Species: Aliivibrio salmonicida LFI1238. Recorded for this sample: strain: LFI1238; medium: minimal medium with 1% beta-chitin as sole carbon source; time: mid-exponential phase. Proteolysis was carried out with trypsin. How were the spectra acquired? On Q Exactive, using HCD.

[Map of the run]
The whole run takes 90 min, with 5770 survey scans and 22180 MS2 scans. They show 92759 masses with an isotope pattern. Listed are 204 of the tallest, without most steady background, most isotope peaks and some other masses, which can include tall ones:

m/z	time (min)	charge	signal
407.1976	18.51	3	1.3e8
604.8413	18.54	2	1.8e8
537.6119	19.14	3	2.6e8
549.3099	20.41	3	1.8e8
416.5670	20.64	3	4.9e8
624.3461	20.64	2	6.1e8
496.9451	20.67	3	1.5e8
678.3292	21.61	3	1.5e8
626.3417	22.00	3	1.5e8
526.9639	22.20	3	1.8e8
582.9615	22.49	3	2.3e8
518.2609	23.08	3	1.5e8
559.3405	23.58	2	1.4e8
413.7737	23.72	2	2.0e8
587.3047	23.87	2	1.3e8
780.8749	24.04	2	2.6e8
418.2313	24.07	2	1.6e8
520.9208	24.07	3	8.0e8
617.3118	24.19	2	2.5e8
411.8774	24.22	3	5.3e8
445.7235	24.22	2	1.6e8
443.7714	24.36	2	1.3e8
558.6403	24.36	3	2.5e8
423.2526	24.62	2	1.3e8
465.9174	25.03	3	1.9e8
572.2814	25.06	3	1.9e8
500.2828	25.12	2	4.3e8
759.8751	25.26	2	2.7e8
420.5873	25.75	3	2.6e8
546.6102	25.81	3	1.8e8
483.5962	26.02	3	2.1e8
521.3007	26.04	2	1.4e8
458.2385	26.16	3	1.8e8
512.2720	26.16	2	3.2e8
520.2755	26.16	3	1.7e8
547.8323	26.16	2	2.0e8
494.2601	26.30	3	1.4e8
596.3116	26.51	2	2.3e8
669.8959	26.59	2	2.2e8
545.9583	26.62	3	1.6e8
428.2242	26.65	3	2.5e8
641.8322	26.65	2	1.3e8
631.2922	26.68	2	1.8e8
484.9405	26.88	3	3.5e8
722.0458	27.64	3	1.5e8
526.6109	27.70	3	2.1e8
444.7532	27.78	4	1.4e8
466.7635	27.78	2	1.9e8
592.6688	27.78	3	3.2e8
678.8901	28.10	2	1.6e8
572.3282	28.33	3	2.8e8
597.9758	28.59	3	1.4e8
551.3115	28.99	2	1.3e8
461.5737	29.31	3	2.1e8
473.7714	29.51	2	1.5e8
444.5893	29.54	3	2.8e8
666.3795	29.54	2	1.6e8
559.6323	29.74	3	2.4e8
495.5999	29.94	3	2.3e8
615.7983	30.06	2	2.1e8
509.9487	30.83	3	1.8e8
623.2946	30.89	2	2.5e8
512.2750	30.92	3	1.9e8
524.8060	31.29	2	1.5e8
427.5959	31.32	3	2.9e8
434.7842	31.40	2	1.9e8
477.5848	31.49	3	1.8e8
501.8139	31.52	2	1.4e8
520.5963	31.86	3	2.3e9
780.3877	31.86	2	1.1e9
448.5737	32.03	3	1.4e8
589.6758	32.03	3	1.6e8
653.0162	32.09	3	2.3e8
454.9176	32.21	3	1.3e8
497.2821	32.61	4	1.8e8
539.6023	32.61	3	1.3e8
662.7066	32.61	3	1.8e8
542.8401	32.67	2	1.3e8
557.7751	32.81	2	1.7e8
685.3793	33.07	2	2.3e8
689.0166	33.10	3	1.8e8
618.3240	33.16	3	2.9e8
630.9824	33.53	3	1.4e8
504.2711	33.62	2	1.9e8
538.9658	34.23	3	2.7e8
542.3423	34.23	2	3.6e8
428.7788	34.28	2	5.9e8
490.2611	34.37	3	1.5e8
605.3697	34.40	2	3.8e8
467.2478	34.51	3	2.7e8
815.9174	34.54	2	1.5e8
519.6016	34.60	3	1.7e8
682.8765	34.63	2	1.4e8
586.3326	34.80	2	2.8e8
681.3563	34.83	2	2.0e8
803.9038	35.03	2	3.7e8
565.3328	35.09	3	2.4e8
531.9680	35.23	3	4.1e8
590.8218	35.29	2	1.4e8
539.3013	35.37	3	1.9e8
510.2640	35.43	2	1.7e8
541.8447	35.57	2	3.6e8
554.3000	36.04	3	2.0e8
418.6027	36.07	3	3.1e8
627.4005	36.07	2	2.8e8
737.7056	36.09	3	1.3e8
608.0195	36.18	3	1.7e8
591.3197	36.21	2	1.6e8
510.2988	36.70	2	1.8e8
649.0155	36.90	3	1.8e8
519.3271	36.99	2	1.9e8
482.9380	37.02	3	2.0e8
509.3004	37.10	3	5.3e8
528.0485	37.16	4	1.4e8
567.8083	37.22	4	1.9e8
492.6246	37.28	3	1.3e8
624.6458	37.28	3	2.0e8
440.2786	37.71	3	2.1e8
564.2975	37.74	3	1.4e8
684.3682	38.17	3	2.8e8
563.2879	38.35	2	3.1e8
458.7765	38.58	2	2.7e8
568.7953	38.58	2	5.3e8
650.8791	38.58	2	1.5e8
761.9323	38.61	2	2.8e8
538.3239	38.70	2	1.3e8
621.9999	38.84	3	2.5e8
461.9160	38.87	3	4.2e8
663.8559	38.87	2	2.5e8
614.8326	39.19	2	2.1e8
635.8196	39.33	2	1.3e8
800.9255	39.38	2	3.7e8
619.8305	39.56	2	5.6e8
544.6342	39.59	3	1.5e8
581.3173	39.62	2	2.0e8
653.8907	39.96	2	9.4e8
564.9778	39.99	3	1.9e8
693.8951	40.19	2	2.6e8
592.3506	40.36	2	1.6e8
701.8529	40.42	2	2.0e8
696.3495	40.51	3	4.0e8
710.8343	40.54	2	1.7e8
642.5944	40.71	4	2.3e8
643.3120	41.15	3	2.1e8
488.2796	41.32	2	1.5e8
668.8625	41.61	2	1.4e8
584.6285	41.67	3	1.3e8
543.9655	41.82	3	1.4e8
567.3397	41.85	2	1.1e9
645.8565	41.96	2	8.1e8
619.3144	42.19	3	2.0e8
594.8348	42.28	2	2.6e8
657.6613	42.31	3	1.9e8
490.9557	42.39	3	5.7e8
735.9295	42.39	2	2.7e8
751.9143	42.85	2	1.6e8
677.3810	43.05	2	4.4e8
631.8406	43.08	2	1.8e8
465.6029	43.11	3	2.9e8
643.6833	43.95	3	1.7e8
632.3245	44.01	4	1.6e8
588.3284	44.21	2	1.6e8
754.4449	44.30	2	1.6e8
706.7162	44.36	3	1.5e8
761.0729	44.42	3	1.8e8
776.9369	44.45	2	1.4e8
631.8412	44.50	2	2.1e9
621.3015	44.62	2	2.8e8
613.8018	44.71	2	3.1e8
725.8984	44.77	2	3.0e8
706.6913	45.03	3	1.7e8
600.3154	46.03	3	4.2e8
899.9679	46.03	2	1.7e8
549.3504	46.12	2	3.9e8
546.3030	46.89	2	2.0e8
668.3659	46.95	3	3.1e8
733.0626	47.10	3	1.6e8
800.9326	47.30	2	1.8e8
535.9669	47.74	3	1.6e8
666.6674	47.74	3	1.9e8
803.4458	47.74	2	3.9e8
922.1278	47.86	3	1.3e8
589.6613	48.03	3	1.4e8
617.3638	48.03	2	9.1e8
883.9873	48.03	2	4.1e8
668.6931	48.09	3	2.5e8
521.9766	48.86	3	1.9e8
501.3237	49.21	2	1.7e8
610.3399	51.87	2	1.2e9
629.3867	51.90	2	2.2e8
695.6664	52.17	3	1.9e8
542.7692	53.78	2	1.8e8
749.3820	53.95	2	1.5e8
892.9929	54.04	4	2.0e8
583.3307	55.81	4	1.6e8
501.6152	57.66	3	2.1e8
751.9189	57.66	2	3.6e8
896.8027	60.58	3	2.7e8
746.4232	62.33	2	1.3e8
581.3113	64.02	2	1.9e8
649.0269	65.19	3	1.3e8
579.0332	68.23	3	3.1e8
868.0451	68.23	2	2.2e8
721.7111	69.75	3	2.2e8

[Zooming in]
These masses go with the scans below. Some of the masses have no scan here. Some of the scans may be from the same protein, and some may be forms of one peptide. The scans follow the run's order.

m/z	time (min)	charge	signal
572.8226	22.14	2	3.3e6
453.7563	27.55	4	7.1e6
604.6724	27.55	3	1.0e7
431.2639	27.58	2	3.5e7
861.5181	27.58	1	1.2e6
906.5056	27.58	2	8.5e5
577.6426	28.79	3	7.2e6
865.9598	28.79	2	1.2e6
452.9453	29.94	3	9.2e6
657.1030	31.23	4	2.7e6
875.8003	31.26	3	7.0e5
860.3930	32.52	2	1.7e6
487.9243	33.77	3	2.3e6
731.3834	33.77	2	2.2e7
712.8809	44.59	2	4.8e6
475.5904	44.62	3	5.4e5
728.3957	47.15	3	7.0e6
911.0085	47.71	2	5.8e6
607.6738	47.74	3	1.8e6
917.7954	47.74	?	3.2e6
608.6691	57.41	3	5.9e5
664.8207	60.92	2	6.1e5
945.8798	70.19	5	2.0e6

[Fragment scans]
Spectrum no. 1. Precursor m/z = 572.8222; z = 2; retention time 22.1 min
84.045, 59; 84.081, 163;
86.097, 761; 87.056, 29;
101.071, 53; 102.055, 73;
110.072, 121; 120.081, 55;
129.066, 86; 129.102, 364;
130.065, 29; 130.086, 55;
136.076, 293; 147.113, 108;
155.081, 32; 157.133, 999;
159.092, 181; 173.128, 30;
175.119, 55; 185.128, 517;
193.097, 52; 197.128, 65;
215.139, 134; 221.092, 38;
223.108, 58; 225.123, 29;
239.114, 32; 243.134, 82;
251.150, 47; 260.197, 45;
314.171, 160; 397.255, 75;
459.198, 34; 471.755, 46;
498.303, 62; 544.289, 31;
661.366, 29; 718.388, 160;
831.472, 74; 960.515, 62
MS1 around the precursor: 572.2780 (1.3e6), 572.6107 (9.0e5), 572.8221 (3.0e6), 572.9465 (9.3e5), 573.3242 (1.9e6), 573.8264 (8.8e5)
Fragment annotation:
147.113	y1 +K
260.197	y2 +L
397.255	y3 +H
498.303	y4 +T
661.366	y5 +Y
718.388	y6 +G
831.472	y7 +L
960.515	y8 +E
185.128	b2 +AI
314.171	b3 +E
129.102	y1-H2O
130.086	y1-NH3
471.755	y8-H2O++
157.133	a2
193.097	internal-GY-CO
215.139	internal-IE-CO
221.092	internal-GY
225.123	internal-IE-H2O
239.114	internal-TH
243.134	internal-IE
251.150	internal-HL
459.198	internal-GYTH
84.045	imm. E-H2O
84.081	imm. K-NH3
86.097	imm. L/I
102.055	imm. E
110.072	imm. H
136.076	imm. Y
Hits: {"AIELGYTHLK": 0.99}
Source protein: 2-dehydro-3-deoxy-phosphogluconate aldolase (eda, B6EGS5)

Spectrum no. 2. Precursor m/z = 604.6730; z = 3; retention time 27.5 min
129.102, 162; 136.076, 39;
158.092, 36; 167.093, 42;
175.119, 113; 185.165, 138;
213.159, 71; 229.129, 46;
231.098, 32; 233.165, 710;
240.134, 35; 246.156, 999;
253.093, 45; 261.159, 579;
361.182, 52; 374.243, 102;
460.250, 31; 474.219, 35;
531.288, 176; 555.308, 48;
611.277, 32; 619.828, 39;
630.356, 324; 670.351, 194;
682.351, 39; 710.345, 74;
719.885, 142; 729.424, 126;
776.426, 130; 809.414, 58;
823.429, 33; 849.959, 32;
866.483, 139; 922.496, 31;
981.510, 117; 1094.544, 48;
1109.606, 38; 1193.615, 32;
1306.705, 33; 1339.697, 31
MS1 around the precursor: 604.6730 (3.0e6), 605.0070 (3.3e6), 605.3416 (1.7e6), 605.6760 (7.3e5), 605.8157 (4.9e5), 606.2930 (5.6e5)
Fragment annotation:
175.119	y1 +R
246.156	y2 +A
361.182	y3 +D
460.250	y4 +V
531.288	y5 +A
630.356	y6 +V
729.424	y7 +V
866.483	y8 +H
981.510	y9 +D
1109.606	y10 +K
555.308	y10++
619.828	y11++ +E
1339.697	y12 +T
670.351	y12++
719.885	y13++ +V
776.426	y14++ +L
849.959	y15++ +F
261.159	b2 +LF
374.243	b3 +L
158.092	y1-NH3
229.129	y2-NH3
233.165	a2
185.165	internal-LV-CO
213.159	internal-LV
231.098	internal-TE
253.093	internal-DH
474.219	internal-TEKD
Hits: {"LFLVTEKDHVVAVDAR": 0.99}
Source protein: Outer membrane protein assembly factor BamB (yfgL, B6EGZ0)

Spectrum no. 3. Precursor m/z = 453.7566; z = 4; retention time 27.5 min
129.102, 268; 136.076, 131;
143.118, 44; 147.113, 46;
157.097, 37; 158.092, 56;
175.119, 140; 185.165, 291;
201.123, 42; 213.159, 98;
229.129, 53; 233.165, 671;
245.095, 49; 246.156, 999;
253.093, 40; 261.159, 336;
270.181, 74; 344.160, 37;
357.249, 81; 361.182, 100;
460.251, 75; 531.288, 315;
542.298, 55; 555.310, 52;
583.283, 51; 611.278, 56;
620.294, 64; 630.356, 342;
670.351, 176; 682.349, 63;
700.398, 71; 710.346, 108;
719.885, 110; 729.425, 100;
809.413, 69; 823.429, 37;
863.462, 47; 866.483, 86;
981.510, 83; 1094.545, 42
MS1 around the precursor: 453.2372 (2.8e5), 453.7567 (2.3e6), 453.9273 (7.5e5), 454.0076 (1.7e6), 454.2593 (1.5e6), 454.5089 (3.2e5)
The same neutral mass as scan 2, at another charge and at about the same time. Recurring here: scan 2's y5, y6, y7, y8, y9, y10++, y12++ and y13++.
Fragment annotation:
175.119	y1 +R
246.156	y2 +A
361.182	y3 +D
460.251	y4 +V
531.288	y5 +A
630.356	y6 +V
729.425	y7 +V
866.483	y8 +H
981.510	y9 +D
555.310	y10++ +K
670.351	y12++ +TE
719.885	y13++ +V
261.159	b2 +LF
542.298	b9++
158.092	y1-NH3
229.129	y2-NH3
344.160	y3-NH3
233.165	a2
185.165	internal-LV-CO
201.123	internal-VT
213.159	internal-LV
253.093	internal-DH
270.181	internal-VVA
Hits: {"LFLVTEKDHVVAVDAR": 0.99}
Source protein: Outer membrane protein assembly factor BamB (yfgL, B6EGZ0)

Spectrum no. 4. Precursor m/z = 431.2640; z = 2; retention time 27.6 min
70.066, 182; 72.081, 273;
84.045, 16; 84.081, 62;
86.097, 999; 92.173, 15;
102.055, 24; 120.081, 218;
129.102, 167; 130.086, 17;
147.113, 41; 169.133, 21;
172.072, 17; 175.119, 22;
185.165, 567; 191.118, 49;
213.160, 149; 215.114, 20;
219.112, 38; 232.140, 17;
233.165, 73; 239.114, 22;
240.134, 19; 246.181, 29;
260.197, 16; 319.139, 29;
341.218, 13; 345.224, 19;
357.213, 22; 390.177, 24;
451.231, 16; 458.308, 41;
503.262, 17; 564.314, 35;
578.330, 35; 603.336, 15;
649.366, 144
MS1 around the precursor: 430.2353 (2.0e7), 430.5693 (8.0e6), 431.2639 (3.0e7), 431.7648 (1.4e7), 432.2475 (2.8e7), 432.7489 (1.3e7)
Fragment annotation:
147.113	y1 +K
260.197	y2 +L
578.330	y5 +FGN
649.366	y6 +A
213.160	b2 +LV
129.102	y1-H2O
130.086	y1-NH3
357.213	y3-NH3
185.165	a2
172.072	internal-GN
191.118	internal-AF-CO
219.112	internal-AF
319.139	internal-FGN
390.177	internal-AFGN
72.081	imm. V
84.081	imm. K-NH3
86.097	imm. L/I
120.081	imm. F
Hits: {"LVAFGNLK": 0.99}
Source protein: Membrane protein (VSAL_II0599, B6ERM0)

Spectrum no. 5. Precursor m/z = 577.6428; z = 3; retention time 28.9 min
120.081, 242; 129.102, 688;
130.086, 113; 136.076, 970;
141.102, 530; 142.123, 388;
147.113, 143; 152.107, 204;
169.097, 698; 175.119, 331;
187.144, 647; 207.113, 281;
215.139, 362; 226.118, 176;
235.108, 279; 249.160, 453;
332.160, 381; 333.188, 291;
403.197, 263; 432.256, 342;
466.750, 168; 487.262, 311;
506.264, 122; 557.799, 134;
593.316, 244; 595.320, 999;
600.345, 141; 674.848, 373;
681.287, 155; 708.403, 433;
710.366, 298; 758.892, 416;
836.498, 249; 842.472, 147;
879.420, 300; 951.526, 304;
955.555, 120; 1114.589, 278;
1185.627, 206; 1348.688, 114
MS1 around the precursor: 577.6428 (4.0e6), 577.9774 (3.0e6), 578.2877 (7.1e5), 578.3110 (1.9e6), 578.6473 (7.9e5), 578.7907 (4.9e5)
Fragment annotation:
175.119	y1 +R
333.188	y3 +AS
432.256	y4 +V
595.320	y5 +Y
708.403	y6 +I
836.498	y7 +K
951.526	y8 +D
1114.589	y9 +Y
557.799	y9++
1185.627	y10 +A
593.316	y10++
1348.688	y11 +Y
674.848	y11++
710.366	y12++ +A
758.892	y13++ +P
506.264	y13+++
215.139	b2 +LT
187.144	a2
141.102	internal-PA-CO
169.097	internal-PA
207.113	internal-AY-CO
235.108	internal-AY
332.160	internal-PAY
403.197	internal-PAYA
681.287	internal-PAYAYD
136.076	imm. Y
Hits: {"LTPAYAYDKIYVASR": 0.99}
Source protein: Outer membrane protein assembly factor BamB (yfgL, B6EGZ0)

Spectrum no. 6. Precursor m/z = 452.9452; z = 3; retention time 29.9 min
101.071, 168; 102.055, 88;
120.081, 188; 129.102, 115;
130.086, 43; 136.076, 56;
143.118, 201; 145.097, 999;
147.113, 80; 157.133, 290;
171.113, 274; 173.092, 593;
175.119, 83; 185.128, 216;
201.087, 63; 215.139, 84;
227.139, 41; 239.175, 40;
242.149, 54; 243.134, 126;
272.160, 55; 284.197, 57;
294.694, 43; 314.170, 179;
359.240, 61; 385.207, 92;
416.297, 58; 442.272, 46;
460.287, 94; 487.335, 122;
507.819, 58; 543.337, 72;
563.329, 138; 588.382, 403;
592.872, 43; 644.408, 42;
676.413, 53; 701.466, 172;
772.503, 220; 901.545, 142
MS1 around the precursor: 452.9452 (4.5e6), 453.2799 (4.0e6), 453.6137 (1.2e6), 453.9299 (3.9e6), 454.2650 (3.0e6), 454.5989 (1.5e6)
Fragment annotation:
147.113	y1 +K
416.297	y3 +IR
487.335	y4 +A
588.382	y5 +T
294.694	y5++
701.466	y6 +I
772.503	y7 +A
901.545	y8 +E
507.819	y9++ +L
543.337	y10++ +A
592.872	y11++ +V
173.092	b2 +TA
272.160	b3 +V
129.102	y1-H2O
130.086	y1-NH3
442.272	y8-H2O++
145.097	a2
143.118	internal-AV-CO
157.133	internal-AL-CO
171.113	internal-AV
185.128	internal-AL
201.087	internal-EA
215.139	internal-IT
242.149	internal-AVA
243.134	internal-LE
284.197	internal-VAL
314.170	internal-ALE
385.207	internal-ALEA
102.055	imm. E
Hits: {"TAVALEAITAIRK": 0.99}
Source protein: 2-dehydro-3-deoxy-phosphogluconate aldolase (eda, B6EGS5)

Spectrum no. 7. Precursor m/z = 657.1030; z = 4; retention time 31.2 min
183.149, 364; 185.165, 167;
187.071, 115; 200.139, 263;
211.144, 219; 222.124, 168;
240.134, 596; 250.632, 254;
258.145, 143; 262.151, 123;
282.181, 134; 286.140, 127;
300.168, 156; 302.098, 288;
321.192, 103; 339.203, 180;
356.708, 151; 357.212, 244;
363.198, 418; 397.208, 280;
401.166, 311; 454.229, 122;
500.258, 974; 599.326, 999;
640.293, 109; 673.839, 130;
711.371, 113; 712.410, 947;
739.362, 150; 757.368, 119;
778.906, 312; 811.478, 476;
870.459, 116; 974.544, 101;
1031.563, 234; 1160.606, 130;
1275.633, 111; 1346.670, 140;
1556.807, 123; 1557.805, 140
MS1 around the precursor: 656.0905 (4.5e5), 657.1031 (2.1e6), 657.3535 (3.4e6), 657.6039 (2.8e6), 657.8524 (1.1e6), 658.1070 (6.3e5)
Fragment annotation:
262.151	y2 +SR
363.198	y3 +T
500.258	y4 +H
250.632	y4++
599.326	y5 +V
300.168	y5++
712.410	y6 +I
356.708	y6++
811.478	y7 +V
974.544	y8 +Y
1031.563	y9 +G
1160.606	y10 +E
1275.633	y11 +D
1346.670	y12 +A
673.839	y12++
1556.807	y14 +PL
778.906	y14++
258.145	b2 +EK
357.212	b3 +V
757.368	b7
870.459	b8 +I
240.134	b2-H2O
339.203	b3-H2O
454.229	b4-H2O
640.293	b6-H2O
739.362	b7-H2O
183.149	internal-PL-CO
187.071	internal-GE
200.139	internal-AK
211.144	internal-PL
282.181	internal-PLA
286.140	internal-GEV
302.098	internal-DGE
397.208	internal-PLAD
401.166	internal-VDGE
1557.805	y14 isotope
Hits: {"EKVDGEVIAKPLADEGYVIVHTSR": 0.99}
Source protein: Outer membrane protein assembly factor BamB (yfgL, B6EGZ0)

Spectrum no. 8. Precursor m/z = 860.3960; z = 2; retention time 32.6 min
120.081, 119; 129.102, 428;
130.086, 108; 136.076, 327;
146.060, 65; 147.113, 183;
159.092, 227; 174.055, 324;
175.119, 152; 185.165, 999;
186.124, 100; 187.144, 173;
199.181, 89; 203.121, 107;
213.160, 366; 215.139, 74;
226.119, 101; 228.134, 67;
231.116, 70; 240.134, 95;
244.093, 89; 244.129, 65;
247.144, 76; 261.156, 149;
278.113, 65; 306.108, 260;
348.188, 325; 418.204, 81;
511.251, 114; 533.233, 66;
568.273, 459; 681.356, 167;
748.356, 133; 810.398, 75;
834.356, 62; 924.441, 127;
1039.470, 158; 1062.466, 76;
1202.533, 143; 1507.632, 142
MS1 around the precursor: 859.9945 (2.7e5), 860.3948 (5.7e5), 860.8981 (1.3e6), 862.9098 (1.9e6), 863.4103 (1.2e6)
Fragment annotation:
175.119	y1 +R
834.356	y7
1062.466	y9 +DL
215.139	b2 +TI
187.144	a2
159.092	imm. W
Hits: {"TIWEQDLEQDDTAR": 0.90}
Source protein: Outer membrane protein assembly factor BamB (yfgL, B6EGZ0)

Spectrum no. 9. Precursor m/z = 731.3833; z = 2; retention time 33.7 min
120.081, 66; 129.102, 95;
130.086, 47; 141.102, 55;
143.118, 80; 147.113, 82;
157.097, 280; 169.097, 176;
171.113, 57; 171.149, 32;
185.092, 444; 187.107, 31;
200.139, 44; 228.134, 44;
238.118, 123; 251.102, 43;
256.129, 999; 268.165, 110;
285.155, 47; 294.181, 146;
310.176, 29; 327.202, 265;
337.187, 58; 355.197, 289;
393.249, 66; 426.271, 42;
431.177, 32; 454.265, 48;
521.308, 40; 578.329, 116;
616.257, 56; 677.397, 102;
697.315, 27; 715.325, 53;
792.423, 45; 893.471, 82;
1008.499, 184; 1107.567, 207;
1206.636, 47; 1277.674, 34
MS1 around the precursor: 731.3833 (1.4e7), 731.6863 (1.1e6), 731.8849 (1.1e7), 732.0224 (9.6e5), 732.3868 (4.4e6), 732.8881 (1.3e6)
Fragment annotation:
147.113	y1 +K
294.181	y2 +F
393.249	y3 +V
521.308	y5 +GA
578.329	y6 +G
677.397	y7 +V
792.423	y8 +D
893.471	y9 +T
1008.499	y10 +D
1107.567	y11 +V
1206.636	y12 +V
1277.674	y13 +A
185.092	b2 +SP
256.129	b3 +A
355.197	b4 +V
454.265	b5 +V
129.102	y1-H2O
130.086	y1-NH3
238.118	b3-H2O
337.187	b4-H2O
157.097	a2
228.134	a3
327.202	a4
426.271	a5
141.102	internal-PA-CO
143.118	internal-AV-CO
169.097	internal-PA
171.113	internal-AV
268.165	internal-PAV
285.155	internal-VGGA
431.177	internal-VDTD
120.081	imm. F
Hits: {"SPAVVDTDVGGAVFK": 0.99}
Source protein: Membrane protein (VSAL_II0599, B6ERM0)

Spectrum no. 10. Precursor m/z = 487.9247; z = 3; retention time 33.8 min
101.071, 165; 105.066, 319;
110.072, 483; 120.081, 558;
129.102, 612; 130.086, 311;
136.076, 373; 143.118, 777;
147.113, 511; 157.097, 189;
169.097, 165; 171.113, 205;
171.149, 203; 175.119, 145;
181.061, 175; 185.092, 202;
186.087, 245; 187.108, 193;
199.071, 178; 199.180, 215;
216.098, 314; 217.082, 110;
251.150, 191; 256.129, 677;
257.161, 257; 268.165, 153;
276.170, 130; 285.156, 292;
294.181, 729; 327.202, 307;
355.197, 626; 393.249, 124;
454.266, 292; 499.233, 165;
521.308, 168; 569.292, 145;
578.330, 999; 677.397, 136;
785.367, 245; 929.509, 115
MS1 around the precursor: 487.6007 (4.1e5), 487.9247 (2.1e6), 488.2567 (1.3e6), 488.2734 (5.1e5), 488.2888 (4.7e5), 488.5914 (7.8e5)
The same neutral mass as scan 9, in a different charge state and at about the same time. The peaks in common include that scan's b4, b5, y1, y2, y3, y5, y6 and y7.
Fragment annotation:
147.113	y1 +K
294.181	y2 +F
393.249	y3 +V
521.308	y5 +GA
578.330	y6 +G
677.397	y7 +V
185.092	b2 +SP
256.129	b3 +A
355.197	b4 +V
454.266	b5 +V
569.292	b6 +D
785.367	b8 +TD
129.102	y1-H2O
130.086	y1-NH3
276.170	y2-H2O
157.097	a2
327.202	a4
143.118	internal-AV-CO
169.097	internal-PA
171.113	internal-AV
186.087	internal-GGA
199.071	internal-DT-H2O
217.082	internal-DT
268.165	internal-PAV
285.156	internal-VGGA
120.081	imm. F
Hits: {"SPAVVDTDVGGAVFK": 0.99}
Source protein: Membrane protein (VSAL_II0599, B6ERM0)

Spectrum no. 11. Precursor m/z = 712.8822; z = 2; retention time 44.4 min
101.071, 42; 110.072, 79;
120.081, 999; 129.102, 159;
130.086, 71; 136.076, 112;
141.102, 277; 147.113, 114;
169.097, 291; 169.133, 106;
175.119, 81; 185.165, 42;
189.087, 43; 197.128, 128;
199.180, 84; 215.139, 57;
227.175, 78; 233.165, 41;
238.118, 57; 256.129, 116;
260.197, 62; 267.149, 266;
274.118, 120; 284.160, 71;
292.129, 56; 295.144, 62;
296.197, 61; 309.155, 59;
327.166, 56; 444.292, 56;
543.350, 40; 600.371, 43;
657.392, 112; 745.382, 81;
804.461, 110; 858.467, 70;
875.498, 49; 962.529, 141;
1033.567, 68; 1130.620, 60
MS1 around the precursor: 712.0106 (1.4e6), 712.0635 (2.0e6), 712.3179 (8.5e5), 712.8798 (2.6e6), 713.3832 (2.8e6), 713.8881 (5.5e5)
Fragment annotation:
147.113	y1 +K
260.197	y2 +L
543.350	y5 +PSV
600.371	y6 +G
657.392	y7 +G
804.461	y8 +F
875.498	y9 +A
962.529	y10 +S
1033.567	y11 +A
1130.620	y12 +P
295.144	b2 +FF
129.102	y1-H2O
130.086	y1-NH3
858.467	y9-NH3
267.149	a2
141.102	internal-PA-CO
169.097	internal-PA
238.118	internal-PAS-H2O
256.129	internal-PAS
284.160	internal-PSV
327.166	internal-PASA
120.081	imm. F
Hits: {"FFPASAFGGPSVLK": 0.99}
Source protein: 2-dehydro-3-deoxy-phosphogluconate aldolase (eda, B6EGS5)

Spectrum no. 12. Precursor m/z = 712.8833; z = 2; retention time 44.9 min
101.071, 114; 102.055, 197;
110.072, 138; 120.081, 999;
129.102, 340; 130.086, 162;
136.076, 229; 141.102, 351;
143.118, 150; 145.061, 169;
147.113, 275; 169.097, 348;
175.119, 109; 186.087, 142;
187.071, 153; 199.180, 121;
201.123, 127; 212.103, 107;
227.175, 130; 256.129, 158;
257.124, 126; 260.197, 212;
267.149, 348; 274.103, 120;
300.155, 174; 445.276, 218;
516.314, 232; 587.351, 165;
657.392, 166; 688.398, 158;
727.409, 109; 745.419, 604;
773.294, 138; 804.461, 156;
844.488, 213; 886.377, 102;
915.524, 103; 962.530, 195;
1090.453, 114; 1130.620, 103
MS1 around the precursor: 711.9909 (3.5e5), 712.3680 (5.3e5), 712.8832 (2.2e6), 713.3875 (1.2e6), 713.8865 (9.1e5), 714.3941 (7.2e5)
Same precursor as scan 11. Shared peaks include scan 11's y1, y2, y7, y8, y10 and y12.
Fragment annotation:
147.113	y1 +K
260.197	y2 +L
657.392	y7
804.461	y8 +F
962.530	y10 +SA
1130.620	y12 +PA
129.102	y1-H2O
130.086	y1-NH3
267.149	a2
212.103	internal-GGP
256.129	internal-PAS
120.081	imm. F
Hits: {"FFPASAFGGPSVLK": 0.90}
Source protein: 2-dehydro-3-deoxy-phosphogluconate aldolase (eda, B6EGS5)

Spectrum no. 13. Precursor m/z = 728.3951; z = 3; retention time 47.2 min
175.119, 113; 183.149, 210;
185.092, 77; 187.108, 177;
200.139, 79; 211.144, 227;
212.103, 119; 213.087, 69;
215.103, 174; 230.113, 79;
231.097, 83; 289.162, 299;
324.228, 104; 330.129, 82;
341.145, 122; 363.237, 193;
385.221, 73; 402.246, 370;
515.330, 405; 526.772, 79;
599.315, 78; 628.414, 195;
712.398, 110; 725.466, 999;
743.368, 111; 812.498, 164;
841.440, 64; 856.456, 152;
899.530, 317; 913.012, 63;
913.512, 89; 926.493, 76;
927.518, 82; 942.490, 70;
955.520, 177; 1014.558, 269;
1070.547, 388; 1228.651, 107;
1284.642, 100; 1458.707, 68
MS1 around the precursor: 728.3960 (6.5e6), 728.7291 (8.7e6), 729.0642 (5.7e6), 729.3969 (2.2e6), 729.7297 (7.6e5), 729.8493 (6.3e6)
Fragment annotation:
175.119	y1 +R
289.162	y3 +GG
402.246	y4 +L
515.330	y5 +I
628.414	y6 +L
725.466	y7 +P
363.237	y7++
812.498	y8 +S
899.530	y9 +S
1014.558	y10 +D
1228.651	y12 +DV
913.012	y17++
230.113	b3 +GAT
743.368	b7
856.456	b8 +L
955.520	b9 +V
1070.547	b10 +D
1284.642	b12 +VD
1458.707	b14 +SS
385.221	y4-NH3
712.398	y14-NH3++
212.103	b3-H2O
341.145	b4-H2O
526.772	b10-H2O++
183.149	internal-PL-CO
185.092	internal-SP
187.108	internal-VD-CO
211.144	internal-PL
213.087	internal-TE-H2O
215.103	internal-VD
231.097	internal-TE
324.228	internal-PLI
330.129	internal-DVD
913.512	y17++ isotope
Hits: {"GATEIDRLVDVDSSPLILGGR": 0.99}
Source protein: Outer membrane protein assembly factor BamB (yfgL, B6EGZ0)

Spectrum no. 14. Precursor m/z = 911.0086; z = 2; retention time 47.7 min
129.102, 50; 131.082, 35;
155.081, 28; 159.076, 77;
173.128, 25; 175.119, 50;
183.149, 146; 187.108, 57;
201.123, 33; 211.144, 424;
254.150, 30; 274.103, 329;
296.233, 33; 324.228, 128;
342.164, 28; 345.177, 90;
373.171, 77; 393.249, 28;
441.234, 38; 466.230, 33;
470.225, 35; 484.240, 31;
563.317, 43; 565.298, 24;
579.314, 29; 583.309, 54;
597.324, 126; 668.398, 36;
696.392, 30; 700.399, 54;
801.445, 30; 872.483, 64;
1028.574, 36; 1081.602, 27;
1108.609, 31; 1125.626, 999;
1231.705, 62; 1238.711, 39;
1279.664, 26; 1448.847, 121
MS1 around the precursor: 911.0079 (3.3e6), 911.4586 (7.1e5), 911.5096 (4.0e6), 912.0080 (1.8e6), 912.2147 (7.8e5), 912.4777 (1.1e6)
Fragment annotation:
175.119	y1 +R
700.399	y6
801.445	y7 +T
872.483	y8 +A
1028.574	y10 +GV
1125.626	y11 +P
563.317	y11++
1238.711	y12 +I
1448.847	y14 +PL
159.076	b2 +SA
274.103	b3 +D
373.171	b4 +V
470.225	b5 +P
583.309	b6 +L
696.392	b7 +I
1108.609	y11-NH3
565.298	b6-H2O
131.082	a2
345.177	a4
668.398	a7
155.081	internal-PG
183.149	internal-PL-CO
211.144	internal-PL
254.150	internal-PGV
324.228	internal-PLI
Hits: {"SADVPLIPGVATPSEVIR": 0.99}
Source protein: 2-dehydro-3-deoxy-phosphogluconate aldolase (eda, B6EGS5)

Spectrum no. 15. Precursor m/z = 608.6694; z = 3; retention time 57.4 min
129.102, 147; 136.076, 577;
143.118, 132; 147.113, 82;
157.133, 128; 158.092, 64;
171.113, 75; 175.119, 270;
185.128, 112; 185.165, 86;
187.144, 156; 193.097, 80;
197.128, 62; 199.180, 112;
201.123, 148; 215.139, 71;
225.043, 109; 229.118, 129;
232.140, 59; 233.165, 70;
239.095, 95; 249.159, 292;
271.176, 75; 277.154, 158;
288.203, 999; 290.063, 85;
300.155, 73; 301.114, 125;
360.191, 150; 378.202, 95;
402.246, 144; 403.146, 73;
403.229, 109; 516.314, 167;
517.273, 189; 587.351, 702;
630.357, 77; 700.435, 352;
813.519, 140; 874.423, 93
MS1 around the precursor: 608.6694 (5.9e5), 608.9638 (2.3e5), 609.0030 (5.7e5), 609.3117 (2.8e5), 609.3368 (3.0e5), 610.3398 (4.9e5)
Fragment annotation:
175.119	y1 +R
288.203	y2 +L
403.229	y3 +D
516.314	y4 +L
587.351	y5 +A
700.435	y6 +I
813.519	y7 +L
277.154	b2 +LY
378.202	b3 +T
158.092	y1-NH3
271.176	y2-NH3
360.191	b3-H2O
249.159	a2
143.118	internal-IG-CO
157.133	internal-IA-CO
171.113	internal-IG
185.128	internal-IA
187.144	internal-TI-CO
197.128	internal-TI-H2O
201.123	internal-LD-CO
215.139	internal-TI
229.118	internal-LD
300.155	internal-ALD
301.114	internal-N(deam)GQ
136.076	imm. Y
Hits: {"LYTIGYN(deam)GQLIALDLR": 0.85, "LYTIGYNGQ(deam)LIALDLR": 0.05}
The doubt is over which residue is modified.
Source protein: Outer membrane protein assembly factor BamB (yfgL, B6EGZ0)

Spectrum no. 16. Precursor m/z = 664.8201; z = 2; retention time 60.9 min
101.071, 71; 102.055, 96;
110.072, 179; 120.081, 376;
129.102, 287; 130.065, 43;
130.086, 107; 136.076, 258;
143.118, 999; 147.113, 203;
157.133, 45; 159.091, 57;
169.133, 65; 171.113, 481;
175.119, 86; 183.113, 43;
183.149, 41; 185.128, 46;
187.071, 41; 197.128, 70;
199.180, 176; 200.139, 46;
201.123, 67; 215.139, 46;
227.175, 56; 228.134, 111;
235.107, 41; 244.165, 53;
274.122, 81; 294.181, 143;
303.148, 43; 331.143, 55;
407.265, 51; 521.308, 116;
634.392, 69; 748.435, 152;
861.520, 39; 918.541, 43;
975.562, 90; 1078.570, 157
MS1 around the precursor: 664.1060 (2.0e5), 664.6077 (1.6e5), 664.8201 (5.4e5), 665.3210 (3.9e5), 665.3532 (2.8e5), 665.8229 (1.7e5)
Fragment annotation: none made
Hits: no peptide assigned

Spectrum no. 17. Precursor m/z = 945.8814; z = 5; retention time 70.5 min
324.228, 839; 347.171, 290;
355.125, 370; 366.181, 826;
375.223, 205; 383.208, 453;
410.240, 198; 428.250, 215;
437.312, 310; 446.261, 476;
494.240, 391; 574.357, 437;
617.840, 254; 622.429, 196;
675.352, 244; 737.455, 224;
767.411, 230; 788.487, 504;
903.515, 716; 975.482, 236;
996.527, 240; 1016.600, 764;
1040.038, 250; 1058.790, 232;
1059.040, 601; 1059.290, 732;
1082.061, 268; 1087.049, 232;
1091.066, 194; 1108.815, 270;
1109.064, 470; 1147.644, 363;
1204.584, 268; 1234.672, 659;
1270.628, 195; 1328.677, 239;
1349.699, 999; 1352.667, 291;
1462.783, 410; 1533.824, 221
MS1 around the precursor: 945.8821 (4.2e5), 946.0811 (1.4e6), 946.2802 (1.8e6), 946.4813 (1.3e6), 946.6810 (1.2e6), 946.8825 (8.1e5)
Fragment annotation: none made
Hits: no reliable match

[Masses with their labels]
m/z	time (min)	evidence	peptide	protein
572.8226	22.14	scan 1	AIELGYTHLK	eda
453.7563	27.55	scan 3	LFLVTEKDHVVAVDAR	yfgL
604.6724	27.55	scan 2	LFLVTEKDHVVAVDAR	yfgL
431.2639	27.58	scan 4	LVAFGNLK	Membrane protein (B6ERM0)
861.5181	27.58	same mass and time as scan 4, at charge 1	LVAFGNLK	Membrane protein (B6ERM0)
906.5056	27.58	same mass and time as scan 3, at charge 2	LFLVTEKDHVVAVDAR	yfgL
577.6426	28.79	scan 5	LTPAYAYDKIYVASR	yfgL
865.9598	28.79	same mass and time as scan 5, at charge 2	LTPAYAYDKIYVASR	yfgL
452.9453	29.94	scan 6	TAVALEAITAIRK	eda
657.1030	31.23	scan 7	EKVDGEVIAKPLADEGYVIVHTSR	yfgL
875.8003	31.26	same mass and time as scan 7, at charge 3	EKVDGEVIAKPLADEGYVIVHTSR	yfgL
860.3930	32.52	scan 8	TIWEQDLEQDDTAR	yfgL
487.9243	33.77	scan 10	SPAVVDTDVGGAVFK	Membrane protein (B6ERM0)
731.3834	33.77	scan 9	SPAVVDTDVGGAVFK	Membrane protein (B6ERM0)
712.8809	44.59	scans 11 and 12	FFPASAFGGPSVLK	eda
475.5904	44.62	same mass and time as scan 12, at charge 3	FFPASAFGGPSVLK	eda
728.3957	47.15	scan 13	GATEIDRLVDVDSSPLILGGR	yfgL
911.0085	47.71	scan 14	SADVPLIPGVATPSEVIR	eda
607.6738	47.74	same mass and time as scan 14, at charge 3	SADVPLIPGVATPSEVIR	eda
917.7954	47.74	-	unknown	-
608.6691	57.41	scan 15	LYTIGYN(deam)GQLIALDLR (site uncertain)	yfgL
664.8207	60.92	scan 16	unknown	-
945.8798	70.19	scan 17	unknown	-

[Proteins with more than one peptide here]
- Scans 1, 6, 11, 12 and 14: 4 peptides of 2-dehydro-3-deoxy-phosphogluconate aldolase (eda, B6EGS5). These scans cover residues 49-61 and 105-146 of its 211 residues.
- Scans 2, 3, 5, 7, 8, 13 and 15: 6 peptides of Outer membrane protein assembly factor BamB (yfgL, B6EGZ0). These scans cover residues 61-75, 89-102, 137-160, 229-265 and 288-303 of its 385 residues.
- Scans 4, 9 and 10: 2 peptides of Membrane protein (VSAL_II0599, B6ERM0). These scans cover residues 31-38 and 84-98 of its 183 residues.